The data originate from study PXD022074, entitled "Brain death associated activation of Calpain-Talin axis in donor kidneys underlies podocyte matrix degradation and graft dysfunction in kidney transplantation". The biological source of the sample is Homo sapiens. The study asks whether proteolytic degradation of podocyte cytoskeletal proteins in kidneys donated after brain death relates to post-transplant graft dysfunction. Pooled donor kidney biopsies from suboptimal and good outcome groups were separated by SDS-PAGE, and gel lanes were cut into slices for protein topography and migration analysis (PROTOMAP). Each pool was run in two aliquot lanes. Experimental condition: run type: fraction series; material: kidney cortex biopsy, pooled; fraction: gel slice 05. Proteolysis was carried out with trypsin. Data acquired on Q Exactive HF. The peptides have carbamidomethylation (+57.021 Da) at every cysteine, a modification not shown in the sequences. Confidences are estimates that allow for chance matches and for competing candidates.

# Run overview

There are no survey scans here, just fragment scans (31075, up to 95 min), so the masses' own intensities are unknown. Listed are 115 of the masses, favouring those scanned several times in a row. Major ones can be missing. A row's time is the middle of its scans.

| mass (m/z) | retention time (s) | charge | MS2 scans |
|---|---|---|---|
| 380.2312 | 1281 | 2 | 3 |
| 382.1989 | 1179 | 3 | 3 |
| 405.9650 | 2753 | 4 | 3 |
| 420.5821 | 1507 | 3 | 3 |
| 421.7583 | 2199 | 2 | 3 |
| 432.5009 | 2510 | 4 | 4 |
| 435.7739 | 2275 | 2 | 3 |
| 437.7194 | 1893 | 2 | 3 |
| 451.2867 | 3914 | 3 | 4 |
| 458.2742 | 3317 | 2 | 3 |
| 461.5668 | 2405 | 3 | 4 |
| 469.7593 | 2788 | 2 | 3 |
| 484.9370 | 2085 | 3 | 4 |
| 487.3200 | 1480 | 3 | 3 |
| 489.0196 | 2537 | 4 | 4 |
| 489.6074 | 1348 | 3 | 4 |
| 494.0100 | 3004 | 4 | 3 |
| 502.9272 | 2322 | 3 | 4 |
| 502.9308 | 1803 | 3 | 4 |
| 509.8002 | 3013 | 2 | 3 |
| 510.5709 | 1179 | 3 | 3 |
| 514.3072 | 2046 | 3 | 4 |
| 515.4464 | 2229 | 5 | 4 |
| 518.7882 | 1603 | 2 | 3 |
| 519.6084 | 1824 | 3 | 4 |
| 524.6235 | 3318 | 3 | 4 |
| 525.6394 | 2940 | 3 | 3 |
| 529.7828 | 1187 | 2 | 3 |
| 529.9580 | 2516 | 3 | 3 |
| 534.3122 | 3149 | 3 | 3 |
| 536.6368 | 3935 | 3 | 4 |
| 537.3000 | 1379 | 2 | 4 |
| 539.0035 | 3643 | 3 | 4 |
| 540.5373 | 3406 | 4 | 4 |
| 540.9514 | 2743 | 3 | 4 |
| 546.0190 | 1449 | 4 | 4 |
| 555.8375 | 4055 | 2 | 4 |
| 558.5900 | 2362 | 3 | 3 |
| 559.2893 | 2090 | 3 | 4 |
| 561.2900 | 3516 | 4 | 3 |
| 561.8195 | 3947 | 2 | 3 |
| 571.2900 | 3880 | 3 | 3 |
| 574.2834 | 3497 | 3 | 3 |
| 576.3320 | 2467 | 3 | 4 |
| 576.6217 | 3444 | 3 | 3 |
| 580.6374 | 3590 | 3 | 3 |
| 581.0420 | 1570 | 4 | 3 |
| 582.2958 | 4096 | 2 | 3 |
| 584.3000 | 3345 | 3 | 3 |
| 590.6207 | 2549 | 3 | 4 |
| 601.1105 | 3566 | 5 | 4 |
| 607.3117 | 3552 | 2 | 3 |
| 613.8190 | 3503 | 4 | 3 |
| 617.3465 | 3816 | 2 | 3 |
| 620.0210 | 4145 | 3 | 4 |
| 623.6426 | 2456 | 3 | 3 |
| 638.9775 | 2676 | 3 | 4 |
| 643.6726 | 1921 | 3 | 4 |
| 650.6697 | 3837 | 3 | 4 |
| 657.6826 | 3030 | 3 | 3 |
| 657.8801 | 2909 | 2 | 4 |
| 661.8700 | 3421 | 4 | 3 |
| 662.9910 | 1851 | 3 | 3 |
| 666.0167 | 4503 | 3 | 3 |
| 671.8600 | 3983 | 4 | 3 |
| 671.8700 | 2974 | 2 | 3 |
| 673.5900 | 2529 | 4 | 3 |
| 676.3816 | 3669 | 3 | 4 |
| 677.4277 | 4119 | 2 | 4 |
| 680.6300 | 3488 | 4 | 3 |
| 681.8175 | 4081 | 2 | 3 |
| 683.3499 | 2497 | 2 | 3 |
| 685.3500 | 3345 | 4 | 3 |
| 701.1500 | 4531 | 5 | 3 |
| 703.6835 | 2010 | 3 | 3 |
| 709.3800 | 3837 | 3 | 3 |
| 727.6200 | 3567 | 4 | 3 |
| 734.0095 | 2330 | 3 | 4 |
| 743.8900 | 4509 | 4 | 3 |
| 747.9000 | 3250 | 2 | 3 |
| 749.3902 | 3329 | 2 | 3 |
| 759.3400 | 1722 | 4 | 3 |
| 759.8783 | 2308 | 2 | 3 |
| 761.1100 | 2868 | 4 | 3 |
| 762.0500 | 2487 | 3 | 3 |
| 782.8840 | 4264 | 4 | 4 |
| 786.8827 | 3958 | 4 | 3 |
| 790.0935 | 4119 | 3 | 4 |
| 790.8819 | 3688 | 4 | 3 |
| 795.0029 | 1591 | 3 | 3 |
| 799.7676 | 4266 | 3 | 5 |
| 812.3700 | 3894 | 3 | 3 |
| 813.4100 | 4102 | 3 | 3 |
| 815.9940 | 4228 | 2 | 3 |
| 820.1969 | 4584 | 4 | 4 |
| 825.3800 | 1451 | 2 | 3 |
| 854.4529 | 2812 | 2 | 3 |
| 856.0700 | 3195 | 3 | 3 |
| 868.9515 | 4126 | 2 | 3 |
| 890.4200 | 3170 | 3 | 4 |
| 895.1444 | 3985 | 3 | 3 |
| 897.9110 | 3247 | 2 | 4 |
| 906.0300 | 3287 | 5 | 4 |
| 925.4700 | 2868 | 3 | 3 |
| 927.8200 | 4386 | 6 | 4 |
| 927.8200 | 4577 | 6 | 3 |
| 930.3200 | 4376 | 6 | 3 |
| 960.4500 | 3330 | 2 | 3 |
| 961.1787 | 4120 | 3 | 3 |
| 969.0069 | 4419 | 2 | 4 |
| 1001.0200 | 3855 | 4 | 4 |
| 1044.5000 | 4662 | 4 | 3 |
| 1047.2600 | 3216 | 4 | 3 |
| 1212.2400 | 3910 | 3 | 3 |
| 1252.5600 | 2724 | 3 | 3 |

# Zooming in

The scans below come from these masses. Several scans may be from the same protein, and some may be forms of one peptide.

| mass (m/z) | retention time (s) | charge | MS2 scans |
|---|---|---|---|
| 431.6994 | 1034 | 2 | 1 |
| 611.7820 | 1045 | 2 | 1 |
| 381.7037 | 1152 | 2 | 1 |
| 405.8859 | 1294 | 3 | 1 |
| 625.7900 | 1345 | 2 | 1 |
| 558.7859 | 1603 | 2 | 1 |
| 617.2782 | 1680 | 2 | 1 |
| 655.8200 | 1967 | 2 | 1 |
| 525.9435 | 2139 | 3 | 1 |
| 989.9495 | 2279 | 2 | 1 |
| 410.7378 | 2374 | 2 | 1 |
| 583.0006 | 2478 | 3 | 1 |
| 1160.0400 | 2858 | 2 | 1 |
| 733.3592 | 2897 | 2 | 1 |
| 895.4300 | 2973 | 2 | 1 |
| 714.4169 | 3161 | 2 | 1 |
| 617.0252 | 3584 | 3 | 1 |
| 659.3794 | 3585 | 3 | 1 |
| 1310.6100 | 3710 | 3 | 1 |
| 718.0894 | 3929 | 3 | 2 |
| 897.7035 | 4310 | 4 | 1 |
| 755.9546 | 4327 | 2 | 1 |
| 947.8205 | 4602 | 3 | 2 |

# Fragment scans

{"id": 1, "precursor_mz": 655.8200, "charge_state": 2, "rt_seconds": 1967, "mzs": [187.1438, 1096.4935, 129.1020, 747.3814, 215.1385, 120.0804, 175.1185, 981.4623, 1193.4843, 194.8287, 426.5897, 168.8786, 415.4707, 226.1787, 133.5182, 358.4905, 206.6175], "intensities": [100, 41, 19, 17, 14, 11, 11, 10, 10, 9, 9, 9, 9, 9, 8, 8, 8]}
Assigned peaks:
immonium F 120.0804
y1 175.1185
a2 187.1438
b2 215.1385
y6 747.3814
y8 981.4623
y9 1096.4935
Top candidate: TIDSFTQNQTR [highly likely]

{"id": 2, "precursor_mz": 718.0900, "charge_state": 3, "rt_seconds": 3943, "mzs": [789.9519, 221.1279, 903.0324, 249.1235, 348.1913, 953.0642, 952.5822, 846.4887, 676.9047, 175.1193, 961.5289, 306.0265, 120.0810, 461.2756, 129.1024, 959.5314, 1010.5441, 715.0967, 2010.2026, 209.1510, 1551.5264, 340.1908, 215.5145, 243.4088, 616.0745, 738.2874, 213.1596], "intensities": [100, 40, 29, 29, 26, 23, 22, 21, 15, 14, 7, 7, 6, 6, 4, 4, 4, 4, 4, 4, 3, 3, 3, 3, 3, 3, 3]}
Assigned peaks:
immonium F 120.0810
y1 175.1193
int VI 213.1596
a2 221.1279
b2 249.1235
b3 348.1913
b4 461.2756
y12^2 676.9047
y14^2 789.9519
y15^2 846.4887
y16^2 903.0324
y9-17 1010.5441
Top candidate: TFVIIPELVLPNREVASVR [highly likely]

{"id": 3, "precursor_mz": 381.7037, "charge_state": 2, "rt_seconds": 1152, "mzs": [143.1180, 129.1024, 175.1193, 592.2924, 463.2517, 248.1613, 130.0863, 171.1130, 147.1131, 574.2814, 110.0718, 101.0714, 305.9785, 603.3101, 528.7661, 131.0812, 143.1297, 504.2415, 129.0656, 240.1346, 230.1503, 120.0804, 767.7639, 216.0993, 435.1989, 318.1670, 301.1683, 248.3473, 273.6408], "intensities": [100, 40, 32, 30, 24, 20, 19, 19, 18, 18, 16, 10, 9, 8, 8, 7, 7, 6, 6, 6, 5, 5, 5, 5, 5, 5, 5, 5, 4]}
Assigned peaks:
immonium Q 101.0714
y1-18 129.1024
y1-17 130.0863
a2 143.1180
y1 147.1131
b2 171.1130
int SQ 216.0993
y2-18 230.1503
y2 248.1613
y4 463.2517
y5-18 574.2814
y5 592.2924
Top candidate: GLESQTK [highly likely]

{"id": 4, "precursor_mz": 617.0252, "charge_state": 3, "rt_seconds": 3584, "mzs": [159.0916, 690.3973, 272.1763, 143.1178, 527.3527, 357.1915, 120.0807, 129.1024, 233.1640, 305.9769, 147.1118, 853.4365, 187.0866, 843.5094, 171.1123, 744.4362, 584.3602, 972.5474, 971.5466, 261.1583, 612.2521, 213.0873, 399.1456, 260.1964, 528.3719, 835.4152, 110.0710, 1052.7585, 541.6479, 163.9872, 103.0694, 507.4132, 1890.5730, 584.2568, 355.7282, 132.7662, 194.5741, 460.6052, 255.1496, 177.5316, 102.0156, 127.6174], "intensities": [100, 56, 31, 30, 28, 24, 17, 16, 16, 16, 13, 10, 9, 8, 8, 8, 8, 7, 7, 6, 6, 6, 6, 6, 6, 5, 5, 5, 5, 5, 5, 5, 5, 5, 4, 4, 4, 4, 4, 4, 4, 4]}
Assigned peaks:
y1-18 129.1024
a2 143.1178
y1 147.1118
immonium W 159.0916
b2 171.1123
int PD 213.0873
y2 260.1964
b3 357.1915
y5 527.3527
y11^2 584.3602
y13^2 690.3973
Top candidate: GIWIPDGENVKIPVAIK [highly likely]

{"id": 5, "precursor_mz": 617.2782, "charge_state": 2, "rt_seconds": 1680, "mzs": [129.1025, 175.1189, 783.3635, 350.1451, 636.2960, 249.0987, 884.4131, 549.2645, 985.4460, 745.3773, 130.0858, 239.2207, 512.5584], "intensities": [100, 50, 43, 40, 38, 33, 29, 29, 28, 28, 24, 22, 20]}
Assigned peaks:
y1 175.1189
b2 249.0987
b3 350.1451
y5 549.2645
y6 636.2960
y7 783.3635
y8 884.4131
Top candidate: (pyro)-QHTTFSAESSR [almost certain]

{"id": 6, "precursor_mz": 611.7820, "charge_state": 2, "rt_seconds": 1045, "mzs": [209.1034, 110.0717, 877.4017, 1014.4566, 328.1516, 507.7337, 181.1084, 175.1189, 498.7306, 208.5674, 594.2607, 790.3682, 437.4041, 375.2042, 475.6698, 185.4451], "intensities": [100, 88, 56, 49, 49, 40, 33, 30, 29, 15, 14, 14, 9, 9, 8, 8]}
Assigned peaks:
immonium H 110.0717
y1 175.1189
a2 181.1084
b2 209.1034
b3-18 328.1516
y9-18^2 498.7306
y9^2 507.7337
y7 790.3682
y8 877.4017
y9 1014.4566
Top candidate: HAHSQSAEAER [almost certain]

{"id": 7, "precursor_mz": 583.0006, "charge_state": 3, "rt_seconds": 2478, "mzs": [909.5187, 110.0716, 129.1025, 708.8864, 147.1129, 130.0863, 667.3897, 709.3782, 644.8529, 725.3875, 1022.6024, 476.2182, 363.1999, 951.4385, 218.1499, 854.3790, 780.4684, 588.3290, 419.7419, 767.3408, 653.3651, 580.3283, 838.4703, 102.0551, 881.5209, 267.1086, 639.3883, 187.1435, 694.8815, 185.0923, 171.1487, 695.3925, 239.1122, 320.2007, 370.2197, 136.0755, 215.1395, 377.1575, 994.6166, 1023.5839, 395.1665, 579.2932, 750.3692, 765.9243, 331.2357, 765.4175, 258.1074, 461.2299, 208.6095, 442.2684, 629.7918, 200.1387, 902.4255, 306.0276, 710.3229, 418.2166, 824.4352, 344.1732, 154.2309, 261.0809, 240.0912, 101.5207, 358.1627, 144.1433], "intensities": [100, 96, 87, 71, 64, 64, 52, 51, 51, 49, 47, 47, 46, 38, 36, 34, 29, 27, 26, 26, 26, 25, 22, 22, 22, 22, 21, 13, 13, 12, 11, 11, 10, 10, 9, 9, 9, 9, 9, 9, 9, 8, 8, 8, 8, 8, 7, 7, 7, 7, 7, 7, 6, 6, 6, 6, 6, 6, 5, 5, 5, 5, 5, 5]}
Assigned peaks:
immonium E 102.0551
immonium H 110.0716
y1-18 129.1025
y1-17 130.0863
y1 147.1129
int PS 185.0923
y2-18 200.1387
y2 218.1499
int HE-28 239.1122
int EQ 258.1074
int HE 267.1086
y3 331.2357
y6^2 363.1999
b3 370.2197
int HEQ-18 377.1575
int HEQ 395.1665
y7^2 419.7419
y4-17 442.2684
b10^2 580.3283
y5 588.3290
a6 639.3883
b11^2 644.8529
b6 667.3897
b12^2 708.8864
y6 725.3875
b13^2 765.4175
b13^2 13C 765.9243
b7 780.4684
y7 838.4703
a8 881.5209
b8 909.5187
b9 1022.6024
Top candidate: VNRPSLLEIHEQLAK [almost certain]

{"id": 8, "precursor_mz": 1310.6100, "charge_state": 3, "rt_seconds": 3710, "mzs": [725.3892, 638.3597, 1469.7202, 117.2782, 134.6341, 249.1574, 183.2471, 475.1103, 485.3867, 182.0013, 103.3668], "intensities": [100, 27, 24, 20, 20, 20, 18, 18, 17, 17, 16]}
Assigned peaks:
y6 638.3597
y7 725.3892
y15 1469.7202
Top candidate: GVAHNN(deam)LMAMAQETGDNLYWGSVTGSQSNAVSPTPAPR [less likely]; alternatively GVAHN(deam)NLMAMAQETGDNLYWGSVTGSQSNAVSPTPAPR [less likely]; alternatively GVAHNNLMAMAQETGDN(deam)LYWGSVTGSQSNAVSPTPAPR [less likely]; alternatively GVAHNNLMAMAQETGDNLYWGSVTGSQSNAVSPTPAPR picked at isotope +1 [less likely]

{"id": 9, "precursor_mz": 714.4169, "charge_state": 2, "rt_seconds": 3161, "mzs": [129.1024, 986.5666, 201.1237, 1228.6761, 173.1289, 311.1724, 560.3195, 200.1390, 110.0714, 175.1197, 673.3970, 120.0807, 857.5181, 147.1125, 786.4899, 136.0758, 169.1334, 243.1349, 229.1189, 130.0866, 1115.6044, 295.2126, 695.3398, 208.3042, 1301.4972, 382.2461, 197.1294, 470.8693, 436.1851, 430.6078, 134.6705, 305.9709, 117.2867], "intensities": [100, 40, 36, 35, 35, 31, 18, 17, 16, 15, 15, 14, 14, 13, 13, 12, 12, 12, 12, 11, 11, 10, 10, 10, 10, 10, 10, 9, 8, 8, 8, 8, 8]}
Assigned peaks:
y1 175.1197
b2 200.1390
b3-18 295.2126
y6 560.3195
y7 673.3970
y8 786.4899
y9 857.5181
y10 986.5666
y11 1115.6044
y12 1228.6761
Top candidate: AKLEEAILGSIGAR [almost certain]

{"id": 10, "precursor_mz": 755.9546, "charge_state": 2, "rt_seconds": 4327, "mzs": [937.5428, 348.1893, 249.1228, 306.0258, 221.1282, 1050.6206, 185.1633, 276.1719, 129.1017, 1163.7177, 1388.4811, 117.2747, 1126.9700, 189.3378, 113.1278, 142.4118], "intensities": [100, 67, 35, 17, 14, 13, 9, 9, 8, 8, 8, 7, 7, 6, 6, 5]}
Assigned peaks:
a2 221.1282
b2 249.1228
b3 348.1893
y8 937.5428
y9 1050.6206
y10 1163.7177
Top candidate: TFVIIPELVLPNR [highly likely]

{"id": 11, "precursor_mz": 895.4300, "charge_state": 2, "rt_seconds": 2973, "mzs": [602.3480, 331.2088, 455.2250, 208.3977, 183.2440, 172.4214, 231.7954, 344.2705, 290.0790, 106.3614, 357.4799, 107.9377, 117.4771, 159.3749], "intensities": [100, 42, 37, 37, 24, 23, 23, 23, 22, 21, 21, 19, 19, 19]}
Assigned peaks:
y3 331.2088
y5 602.3480
Top candidate: AFYAAVAADCFRDGVR picked at isotope +1 [about even]

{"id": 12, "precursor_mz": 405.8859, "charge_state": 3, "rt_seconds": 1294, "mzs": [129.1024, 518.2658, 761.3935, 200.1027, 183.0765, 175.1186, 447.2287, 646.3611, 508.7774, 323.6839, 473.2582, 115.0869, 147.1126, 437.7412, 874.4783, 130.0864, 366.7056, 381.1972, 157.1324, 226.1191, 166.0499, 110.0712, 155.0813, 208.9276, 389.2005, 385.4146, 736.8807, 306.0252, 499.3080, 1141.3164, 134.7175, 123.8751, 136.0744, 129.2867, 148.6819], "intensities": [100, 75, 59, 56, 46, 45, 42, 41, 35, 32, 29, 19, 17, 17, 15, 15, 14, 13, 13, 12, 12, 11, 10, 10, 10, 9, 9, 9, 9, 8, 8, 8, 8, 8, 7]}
Assigned peaks:
y1 175.1186
b2-17 183.0765
b2 200.1027
y6^2 323.6839
y7^2 381.1972
y8^2 437.7412
y4 447.2287
y9^2 473.2582
y10^2 508.7774
y5 518.2658
y6 646.3611
y7 761.3935
y8 874.4783
Top candidate: AQAALDKANASR [almost certain]

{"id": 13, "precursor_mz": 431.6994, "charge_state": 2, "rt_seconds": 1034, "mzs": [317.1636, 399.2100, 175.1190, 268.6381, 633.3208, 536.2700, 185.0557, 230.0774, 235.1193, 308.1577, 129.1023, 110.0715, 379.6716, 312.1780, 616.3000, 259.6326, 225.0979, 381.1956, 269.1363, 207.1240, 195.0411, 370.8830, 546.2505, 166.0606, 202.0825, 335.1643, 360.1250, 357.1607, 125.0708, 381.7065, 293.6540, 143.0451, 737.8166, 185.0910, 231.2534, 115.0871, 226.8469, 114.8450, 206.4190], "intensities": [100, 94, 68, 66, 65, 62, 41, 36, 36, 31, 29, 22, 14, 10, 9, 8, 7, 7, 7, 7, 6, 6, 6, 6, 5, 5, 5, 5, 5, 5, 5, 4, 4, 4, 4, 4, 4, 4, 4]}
Assigned peaks:
immonium H 110.0715
y1 175.1190
a2 202.0825
int PH-28 207.1240
int HS 225.0979
b2 230.0774
int PH 235.1193
y4-18^2 259.6326
y4^2 268.6381
y5-18^2 308.1577
y2 312.1780
y5^2 317.1636
y3-18 381.1956
y3 399.2100
y4 536.2700
y5-17 616.3000
y5 633.3208
Top candidate: DNPHSHR [almost certain]

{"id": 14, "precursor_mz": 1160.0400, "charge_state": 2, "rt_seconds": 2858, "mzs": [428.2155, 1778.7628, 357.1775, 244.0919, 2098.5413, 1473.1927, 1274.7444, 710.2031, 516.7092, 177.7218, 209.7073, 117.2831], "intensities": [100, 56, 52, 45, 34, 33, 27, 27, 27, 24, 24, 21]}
Assigned peaks:
b2 244.0919
b3 357.1775
b4 428.2155
y16 1778.7628
Top candidate: DQIAIPEDTPENTETASVCTK [about even]

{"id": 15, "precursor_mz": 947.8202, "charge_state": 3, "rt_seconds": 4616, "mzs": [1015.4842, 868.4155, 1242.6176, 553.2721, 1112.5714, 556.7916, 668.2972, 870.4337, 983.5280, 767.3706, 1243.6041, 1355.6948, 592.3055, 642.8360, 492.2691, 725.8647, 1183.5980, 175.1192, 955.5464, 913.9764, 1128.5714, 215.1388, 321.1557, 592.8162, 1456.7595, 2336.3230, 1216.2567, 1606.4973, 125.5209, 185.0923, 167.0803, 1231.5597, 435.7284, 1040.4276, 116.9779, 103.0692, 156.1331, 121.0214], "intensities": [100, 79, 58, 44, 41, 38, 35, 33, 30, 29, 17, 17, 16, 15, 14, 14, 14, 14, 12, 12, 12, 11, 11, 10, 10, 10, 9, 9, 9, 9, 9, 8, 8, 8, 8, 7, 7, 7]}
Assigned peaks:
int PS-18 167.0803
y1 175.1192
int PS 185.0923
int TL 215.1388
y2-17 321.1557
b8^2 435.7284
b9^2 492.2691
y4 553.2721
b10^2 556.7916
b11^2 592.3055
b12^2 642.8360
y5 668.2972
y6 767.3706
y7 868.4155
b8 870.4337
b17^2 913.9764
b9 983.5280
y8 1015.4842
b10 1112.5714
y9 1128.5714
b11 1183.5980
y10 1242.6176
y11 1355.6948
y12 1456.7595
Top candidate: DRPSLGPFLEATTTLNLFTVDQSYR [almost certain]

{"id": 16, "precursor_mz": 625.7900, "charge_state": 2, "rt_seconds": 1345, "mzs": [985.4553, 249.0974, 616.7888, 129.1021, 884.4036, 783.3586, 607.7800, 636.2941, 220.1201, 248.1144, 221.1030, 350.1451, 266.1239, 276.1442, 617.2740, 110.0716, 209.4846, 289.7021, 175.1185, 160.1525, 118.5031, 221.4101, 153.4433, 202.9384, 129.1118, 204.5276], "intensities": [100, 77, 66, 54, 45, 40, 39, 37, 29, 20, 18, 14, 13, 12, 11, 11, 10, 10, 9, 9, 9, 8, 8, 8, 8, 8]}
Against scan 5, the neutral mass is about 17.02 Da heavier. Shared peaks include that scan's y1, y6, y7 and y8. Moved by the same mass: scan 5's b2 to 266.1239.
Assigned peaks:
immonium H 110.0716
immonium R 129.1118
y1 175.1185
b2-18 248.1144
b2-17 249.0974
b2 266.1239
b3-17 350.1451
precursor-18^2 616.7888
precursor-17^2 617.2740
y6 636.2941
y7 783.3586
y8 884.4036
y9 985.4553
Top candidate: QHTTFSAESSR [almost certain]

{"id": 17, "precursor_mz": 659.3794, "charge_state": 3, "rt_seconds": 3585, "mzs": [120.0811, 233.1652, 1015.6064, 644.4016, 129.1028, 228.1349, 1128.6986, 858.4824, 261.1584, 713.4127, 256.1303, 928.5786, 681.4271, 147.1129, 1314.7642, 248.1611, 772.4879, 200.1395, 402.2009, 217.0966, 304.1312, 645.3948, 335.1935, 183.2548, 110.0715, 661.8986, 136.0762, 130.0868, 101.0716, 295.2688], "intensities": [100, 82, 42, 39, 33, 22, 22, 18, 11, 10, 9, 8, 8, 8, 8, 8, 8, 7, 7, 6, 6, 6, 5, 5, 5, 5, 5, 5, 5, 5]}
Assigned peaks:
immonium Q 101.0716
immonium F 120.0811
y1-18 129.1028
y1-17 130.0868
y1 147.1129
int VQ-28 200.1395
int VQ 228.1349
a2 233.1652
y2 248.1611
b2 261.1584
y3 335.1935
y6 644.4016
y13-17^2 713.4127
y7 772.4879
y16^2 858.4824
y9 928.5786
y10 1015.6064
y11 1128.6986
y12 1314.7642
Top candidate: IFSSVQWLSGVKPVLSTK [almost certain]

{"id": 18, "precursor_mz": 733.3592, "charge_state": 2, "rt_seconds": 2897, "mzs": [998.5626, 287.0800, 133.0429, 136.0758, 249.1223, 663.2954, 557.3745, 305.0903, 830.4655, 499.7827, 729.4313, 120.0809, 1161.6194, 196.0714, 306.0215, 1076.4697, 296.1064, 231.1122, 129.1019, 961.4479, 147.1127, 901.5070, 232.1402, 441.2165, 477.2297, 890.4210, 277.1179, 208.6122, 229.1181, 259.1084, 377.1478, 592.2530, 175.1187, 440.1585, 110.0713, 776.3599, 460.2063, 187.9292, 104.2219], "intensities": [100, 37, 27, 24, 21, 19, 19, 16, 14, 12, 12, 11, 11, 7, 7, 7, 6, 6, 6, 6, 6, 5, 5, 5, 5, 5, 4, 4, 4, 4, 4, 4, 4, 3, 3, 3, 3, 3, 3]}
Assigned peaks:
immonium C(cam) 133.0429
immonium Y 136.0758
y1 175.1187
int DL 229.1181
y2 232.1402
b3-18 287.0800
b3 305.0903
y10^2 499.7827
y5 557.3745
y7 729.4313
y8 830.4655
y9 901.5070
y10 998.5626
y11 1161.6194
Top candidate: GSCYPATGDLLVGR [almost certain]

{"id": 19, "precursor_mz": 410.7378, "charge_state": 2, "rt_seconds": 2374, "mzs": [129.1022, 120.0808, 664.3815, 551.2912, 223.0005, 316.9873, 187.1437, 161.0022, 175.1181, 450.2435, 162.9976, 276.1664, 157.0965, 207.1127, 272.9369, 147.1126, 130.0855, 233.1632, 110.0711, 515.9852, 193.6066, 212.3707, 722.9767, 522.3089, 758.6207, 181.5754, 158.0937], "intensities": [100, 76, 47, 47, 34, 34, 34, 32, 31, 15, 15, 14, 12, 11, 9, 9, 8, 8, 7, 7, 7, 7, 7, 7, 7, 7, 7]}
Assigned peaks:
immonium F 120.0808
a2 129.1022
b2 157.0965
y1-17 158.0937
y1 175.1181
y3 450.2435
y4 551.2912
y5 664.3815
Top candidate: GVLTQFR [more likely than not]

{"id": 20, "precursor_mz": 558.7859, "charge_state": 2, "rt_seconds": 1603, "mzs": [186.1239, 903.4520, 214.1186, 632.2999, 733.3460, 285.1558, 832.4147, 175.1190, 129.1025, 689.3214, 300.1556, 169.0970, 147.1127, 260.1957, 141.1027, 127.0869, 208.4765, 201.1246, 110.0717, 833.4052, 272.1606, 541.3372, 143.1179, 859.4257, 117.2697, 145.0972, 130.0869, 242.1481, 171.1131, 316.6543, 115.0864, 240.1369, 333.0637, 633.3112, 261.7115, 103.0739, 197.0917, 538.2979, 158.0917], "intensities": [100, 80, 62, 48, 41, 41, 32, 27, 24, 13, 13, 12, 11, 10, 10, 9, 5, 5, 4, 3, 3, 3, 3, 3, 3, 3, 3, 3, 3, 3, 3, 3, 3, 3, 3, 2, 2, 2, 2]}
Assigned peaks:
int VA-28 143.1179
y1-17 158.0917
int VA 171.1131
y1 175.1190
a2 186.1239
b2-17 197.0917
int VT 201.1246
b2 214.1186
int AVT 272.1606
b3 285.1558
y6^2 316.6543
y6 632.2999
y7 733.3460
y8 832.4147
y9 903.4520
Top candidate: NVAVTPSSADR [almost certain]

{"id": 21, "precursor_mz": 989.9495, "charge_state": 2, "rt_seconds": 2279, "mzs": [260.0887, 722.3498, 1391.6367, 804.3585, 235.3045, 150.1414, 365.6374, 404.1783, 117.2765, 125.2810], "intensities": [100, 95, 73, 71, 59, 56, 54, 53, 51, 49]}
Assigned peaks:
b3 260.0887
int TSQS 404.1783
y6 722.3498
y12 1391.6367
Top candidate: DGSINTSQSMHVGEFNQK [about even]

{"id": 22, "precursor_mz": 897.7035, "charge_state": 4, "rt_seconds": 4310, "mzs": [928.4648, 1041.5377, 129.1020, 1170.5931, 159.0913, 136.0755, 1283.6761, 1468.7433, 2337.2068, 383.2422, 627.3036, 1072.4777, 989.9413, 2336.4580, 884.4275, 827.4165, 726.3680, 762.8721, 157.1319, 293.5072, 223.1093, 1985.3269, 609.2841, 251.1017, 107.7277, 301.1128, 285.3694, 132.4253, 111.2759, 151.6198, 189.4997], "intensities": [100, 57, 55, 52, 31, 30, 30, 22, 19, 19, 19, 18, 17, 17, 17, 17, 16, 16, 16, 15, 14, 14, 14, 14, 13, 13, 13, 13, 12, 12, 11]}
Assigned peaks:
y1-18 129.1020
immonium Y 136.0755
immonium W 159.0913
int SY 251.1017
int DNA 301.1128
y3 383.2422
y5-18 609.2841
y5 627.3036
y6 726.3680
y7 827.4165
b8 884.4275
y8 928.4648
y9 1041.5377
b10 1072.4777
y10 1170.5931
y11 1283.6761
y13 1468.7433
Top candidate: KPDVNWGSSTQALSYVSALDNALELTTVEDHVK [highly likely]

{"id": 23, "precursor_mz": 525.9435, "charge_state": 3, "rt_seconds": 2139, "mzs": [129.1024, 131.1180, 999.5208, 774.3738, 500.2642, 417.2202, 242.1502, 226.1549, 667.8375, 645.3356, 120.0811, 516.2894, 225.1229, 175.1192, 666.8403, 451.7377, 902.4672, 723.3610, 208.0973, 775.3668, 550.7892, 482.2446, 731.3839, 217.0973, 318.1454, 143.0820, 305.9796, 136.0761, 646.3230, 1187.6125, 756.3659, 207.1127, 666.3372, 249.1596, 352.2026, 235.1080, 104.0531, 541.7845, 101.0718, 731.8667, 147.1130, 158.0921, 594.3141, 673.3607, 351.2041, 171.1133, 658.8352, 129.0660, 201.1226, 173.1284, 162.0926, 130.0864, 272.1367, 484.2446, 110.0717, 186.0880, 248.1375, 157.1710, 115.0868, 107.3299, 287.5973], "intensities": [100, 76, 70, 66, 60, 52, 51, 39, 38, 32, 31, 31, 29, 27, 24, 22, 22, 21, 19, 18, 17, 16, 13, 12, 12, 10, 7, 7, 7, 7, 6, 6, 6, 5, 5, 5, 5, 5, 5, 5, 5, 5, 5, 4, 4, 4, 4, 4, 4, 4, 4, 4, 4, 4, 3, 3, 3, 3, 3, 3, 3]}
Assigned peaks:
immonium Q 101.0718
immonium F 120.0811
int GA 129.0660
y1-17 158.0921
y1 175.1192
int AN 186.0880
int FS-28 207.1127
int FS-18 217.0973
b2-17 225.1229
int PK 226.1549
int FS 235.1080
b2 242.1502
y2-17 272.1367
y4 417.2202
y8^2 451.7377
y9^2 500.2642
y5 516.2894
y10-18^2 541.7845
y10^2 550.7892
y6 645.3356
y12-18^2 658.8352
y12^2 667.8375
y13-17^2 723.3610
y13^2 731.8667
y7-18 756.3659
y7 774.3738
y8 902.4672
y9 999.5208
y11 1187.6125
Top candidate: LQFSTPKEEVGANR [almost certain]

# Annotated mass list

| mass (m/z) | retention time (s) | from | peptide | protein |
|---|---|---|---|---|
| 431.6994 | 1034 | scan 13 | DNPHSHR | LAMB2 |
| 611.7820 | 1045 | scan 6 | HAHSQSAEAER | LAMB2 |
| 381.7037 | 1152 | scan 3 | GLESQTK | C4A (or a close relative) |
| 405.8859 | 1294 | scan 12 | AQAALDKANASR | LAMB2 |
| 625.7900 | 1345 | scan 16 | QHTTFSAESSR | DOCK7 |
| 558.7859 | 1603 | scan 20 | NVAVTPSSADR | SLC12A1 |
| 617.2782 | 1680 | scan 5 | (pyro)-QHTTFSAESSR | DOCK7 |
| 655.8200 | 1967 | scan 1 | TIDSFTQNQTR | KIDINS220 |
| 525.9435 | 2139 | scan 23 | LQFSTPKEEVGANR | CDHR2 |
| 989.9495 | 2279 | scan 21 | DGSINTSQSMHVGEFNQK (uncertain) | SLC12A1, if the peptide is right |
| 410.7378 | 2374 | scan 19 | GVLTQFR (uncertain) | UBE2O, if the peptide is right |
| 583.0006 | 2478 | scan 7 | VNRPSLLEIHEQLAK | SLC12A1 |
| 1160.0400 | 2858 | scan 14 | DQIAIPEDTPENTETASVCTK (uncertain) | SLC23A1, if the peptide is right |
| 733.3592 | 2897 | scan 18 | GSCYPATGDLLVGR | LAMB2 |
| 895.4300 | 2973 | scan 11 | AFYAAVAADCFRDGVR picked at isotope +1 (uncertain) | SLC12A1, if the peptide is right |
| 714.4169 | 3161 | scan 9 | AKLEEAILGSIGAR | DOCK7 |
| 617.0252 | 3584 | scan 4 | GIWIPDGENVKIPVAIK | ERBB2 |
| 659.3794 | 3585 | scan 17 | IFSSVQWLSGVKPVLSTK | UBE2O |
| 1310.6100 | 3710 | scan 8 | GVAHNN(deam)LMAMAQETGDNLYWGSVTGSQSNAVSPTPAPR (only a guess) | C4A (or a close relative), if the peptide is right |
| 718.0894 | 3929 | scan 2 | TFVIIPELVLPNREVASVR | CDHR2 |
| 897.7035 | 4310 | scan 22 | KPDVNWGSSTQALSYVSALDNALELTTVEDHVK | SLC12A1 |
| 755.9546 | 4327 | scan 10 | TFVIIPELVLPNR | CDHR2 |
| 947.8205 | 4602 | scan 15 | DRPSLGPFLEATTTLNLFTVDQSYR | CDHR2 |

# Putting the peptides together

- Scans 2, 10, 15 and 23: 4 peptides of Cadherin-related family member 2 (CDHR2, Q9BYE9). These scans cover residues 934-952, 1024-1048 and 1051-1064 of its 1310 residues.
- Scans 5, 9 and 16: 2 peptides of Dedicator of cytokinesis protein 7 (DOCK7, Q96N67). These scans cover residues 1316-1326 and 1394-1407 of its 2140 residues.
- Scans 6, 12, 13 and 18: 4 peptides of Laminin subunit beta-2 (LAMB2, P55268). These scans cover residues 45-58, 101-107, 1335-1345 and 1491-1502 of its 1798 residues.
- Scans 7, 20 and 22: 3 peptides of Solute carrier family 12 member 1 (SLC12A1, Q13621). These scans cover residues 126-151 and 646-678 of its 1099 residues. Scans 11 and 21 may belong here too.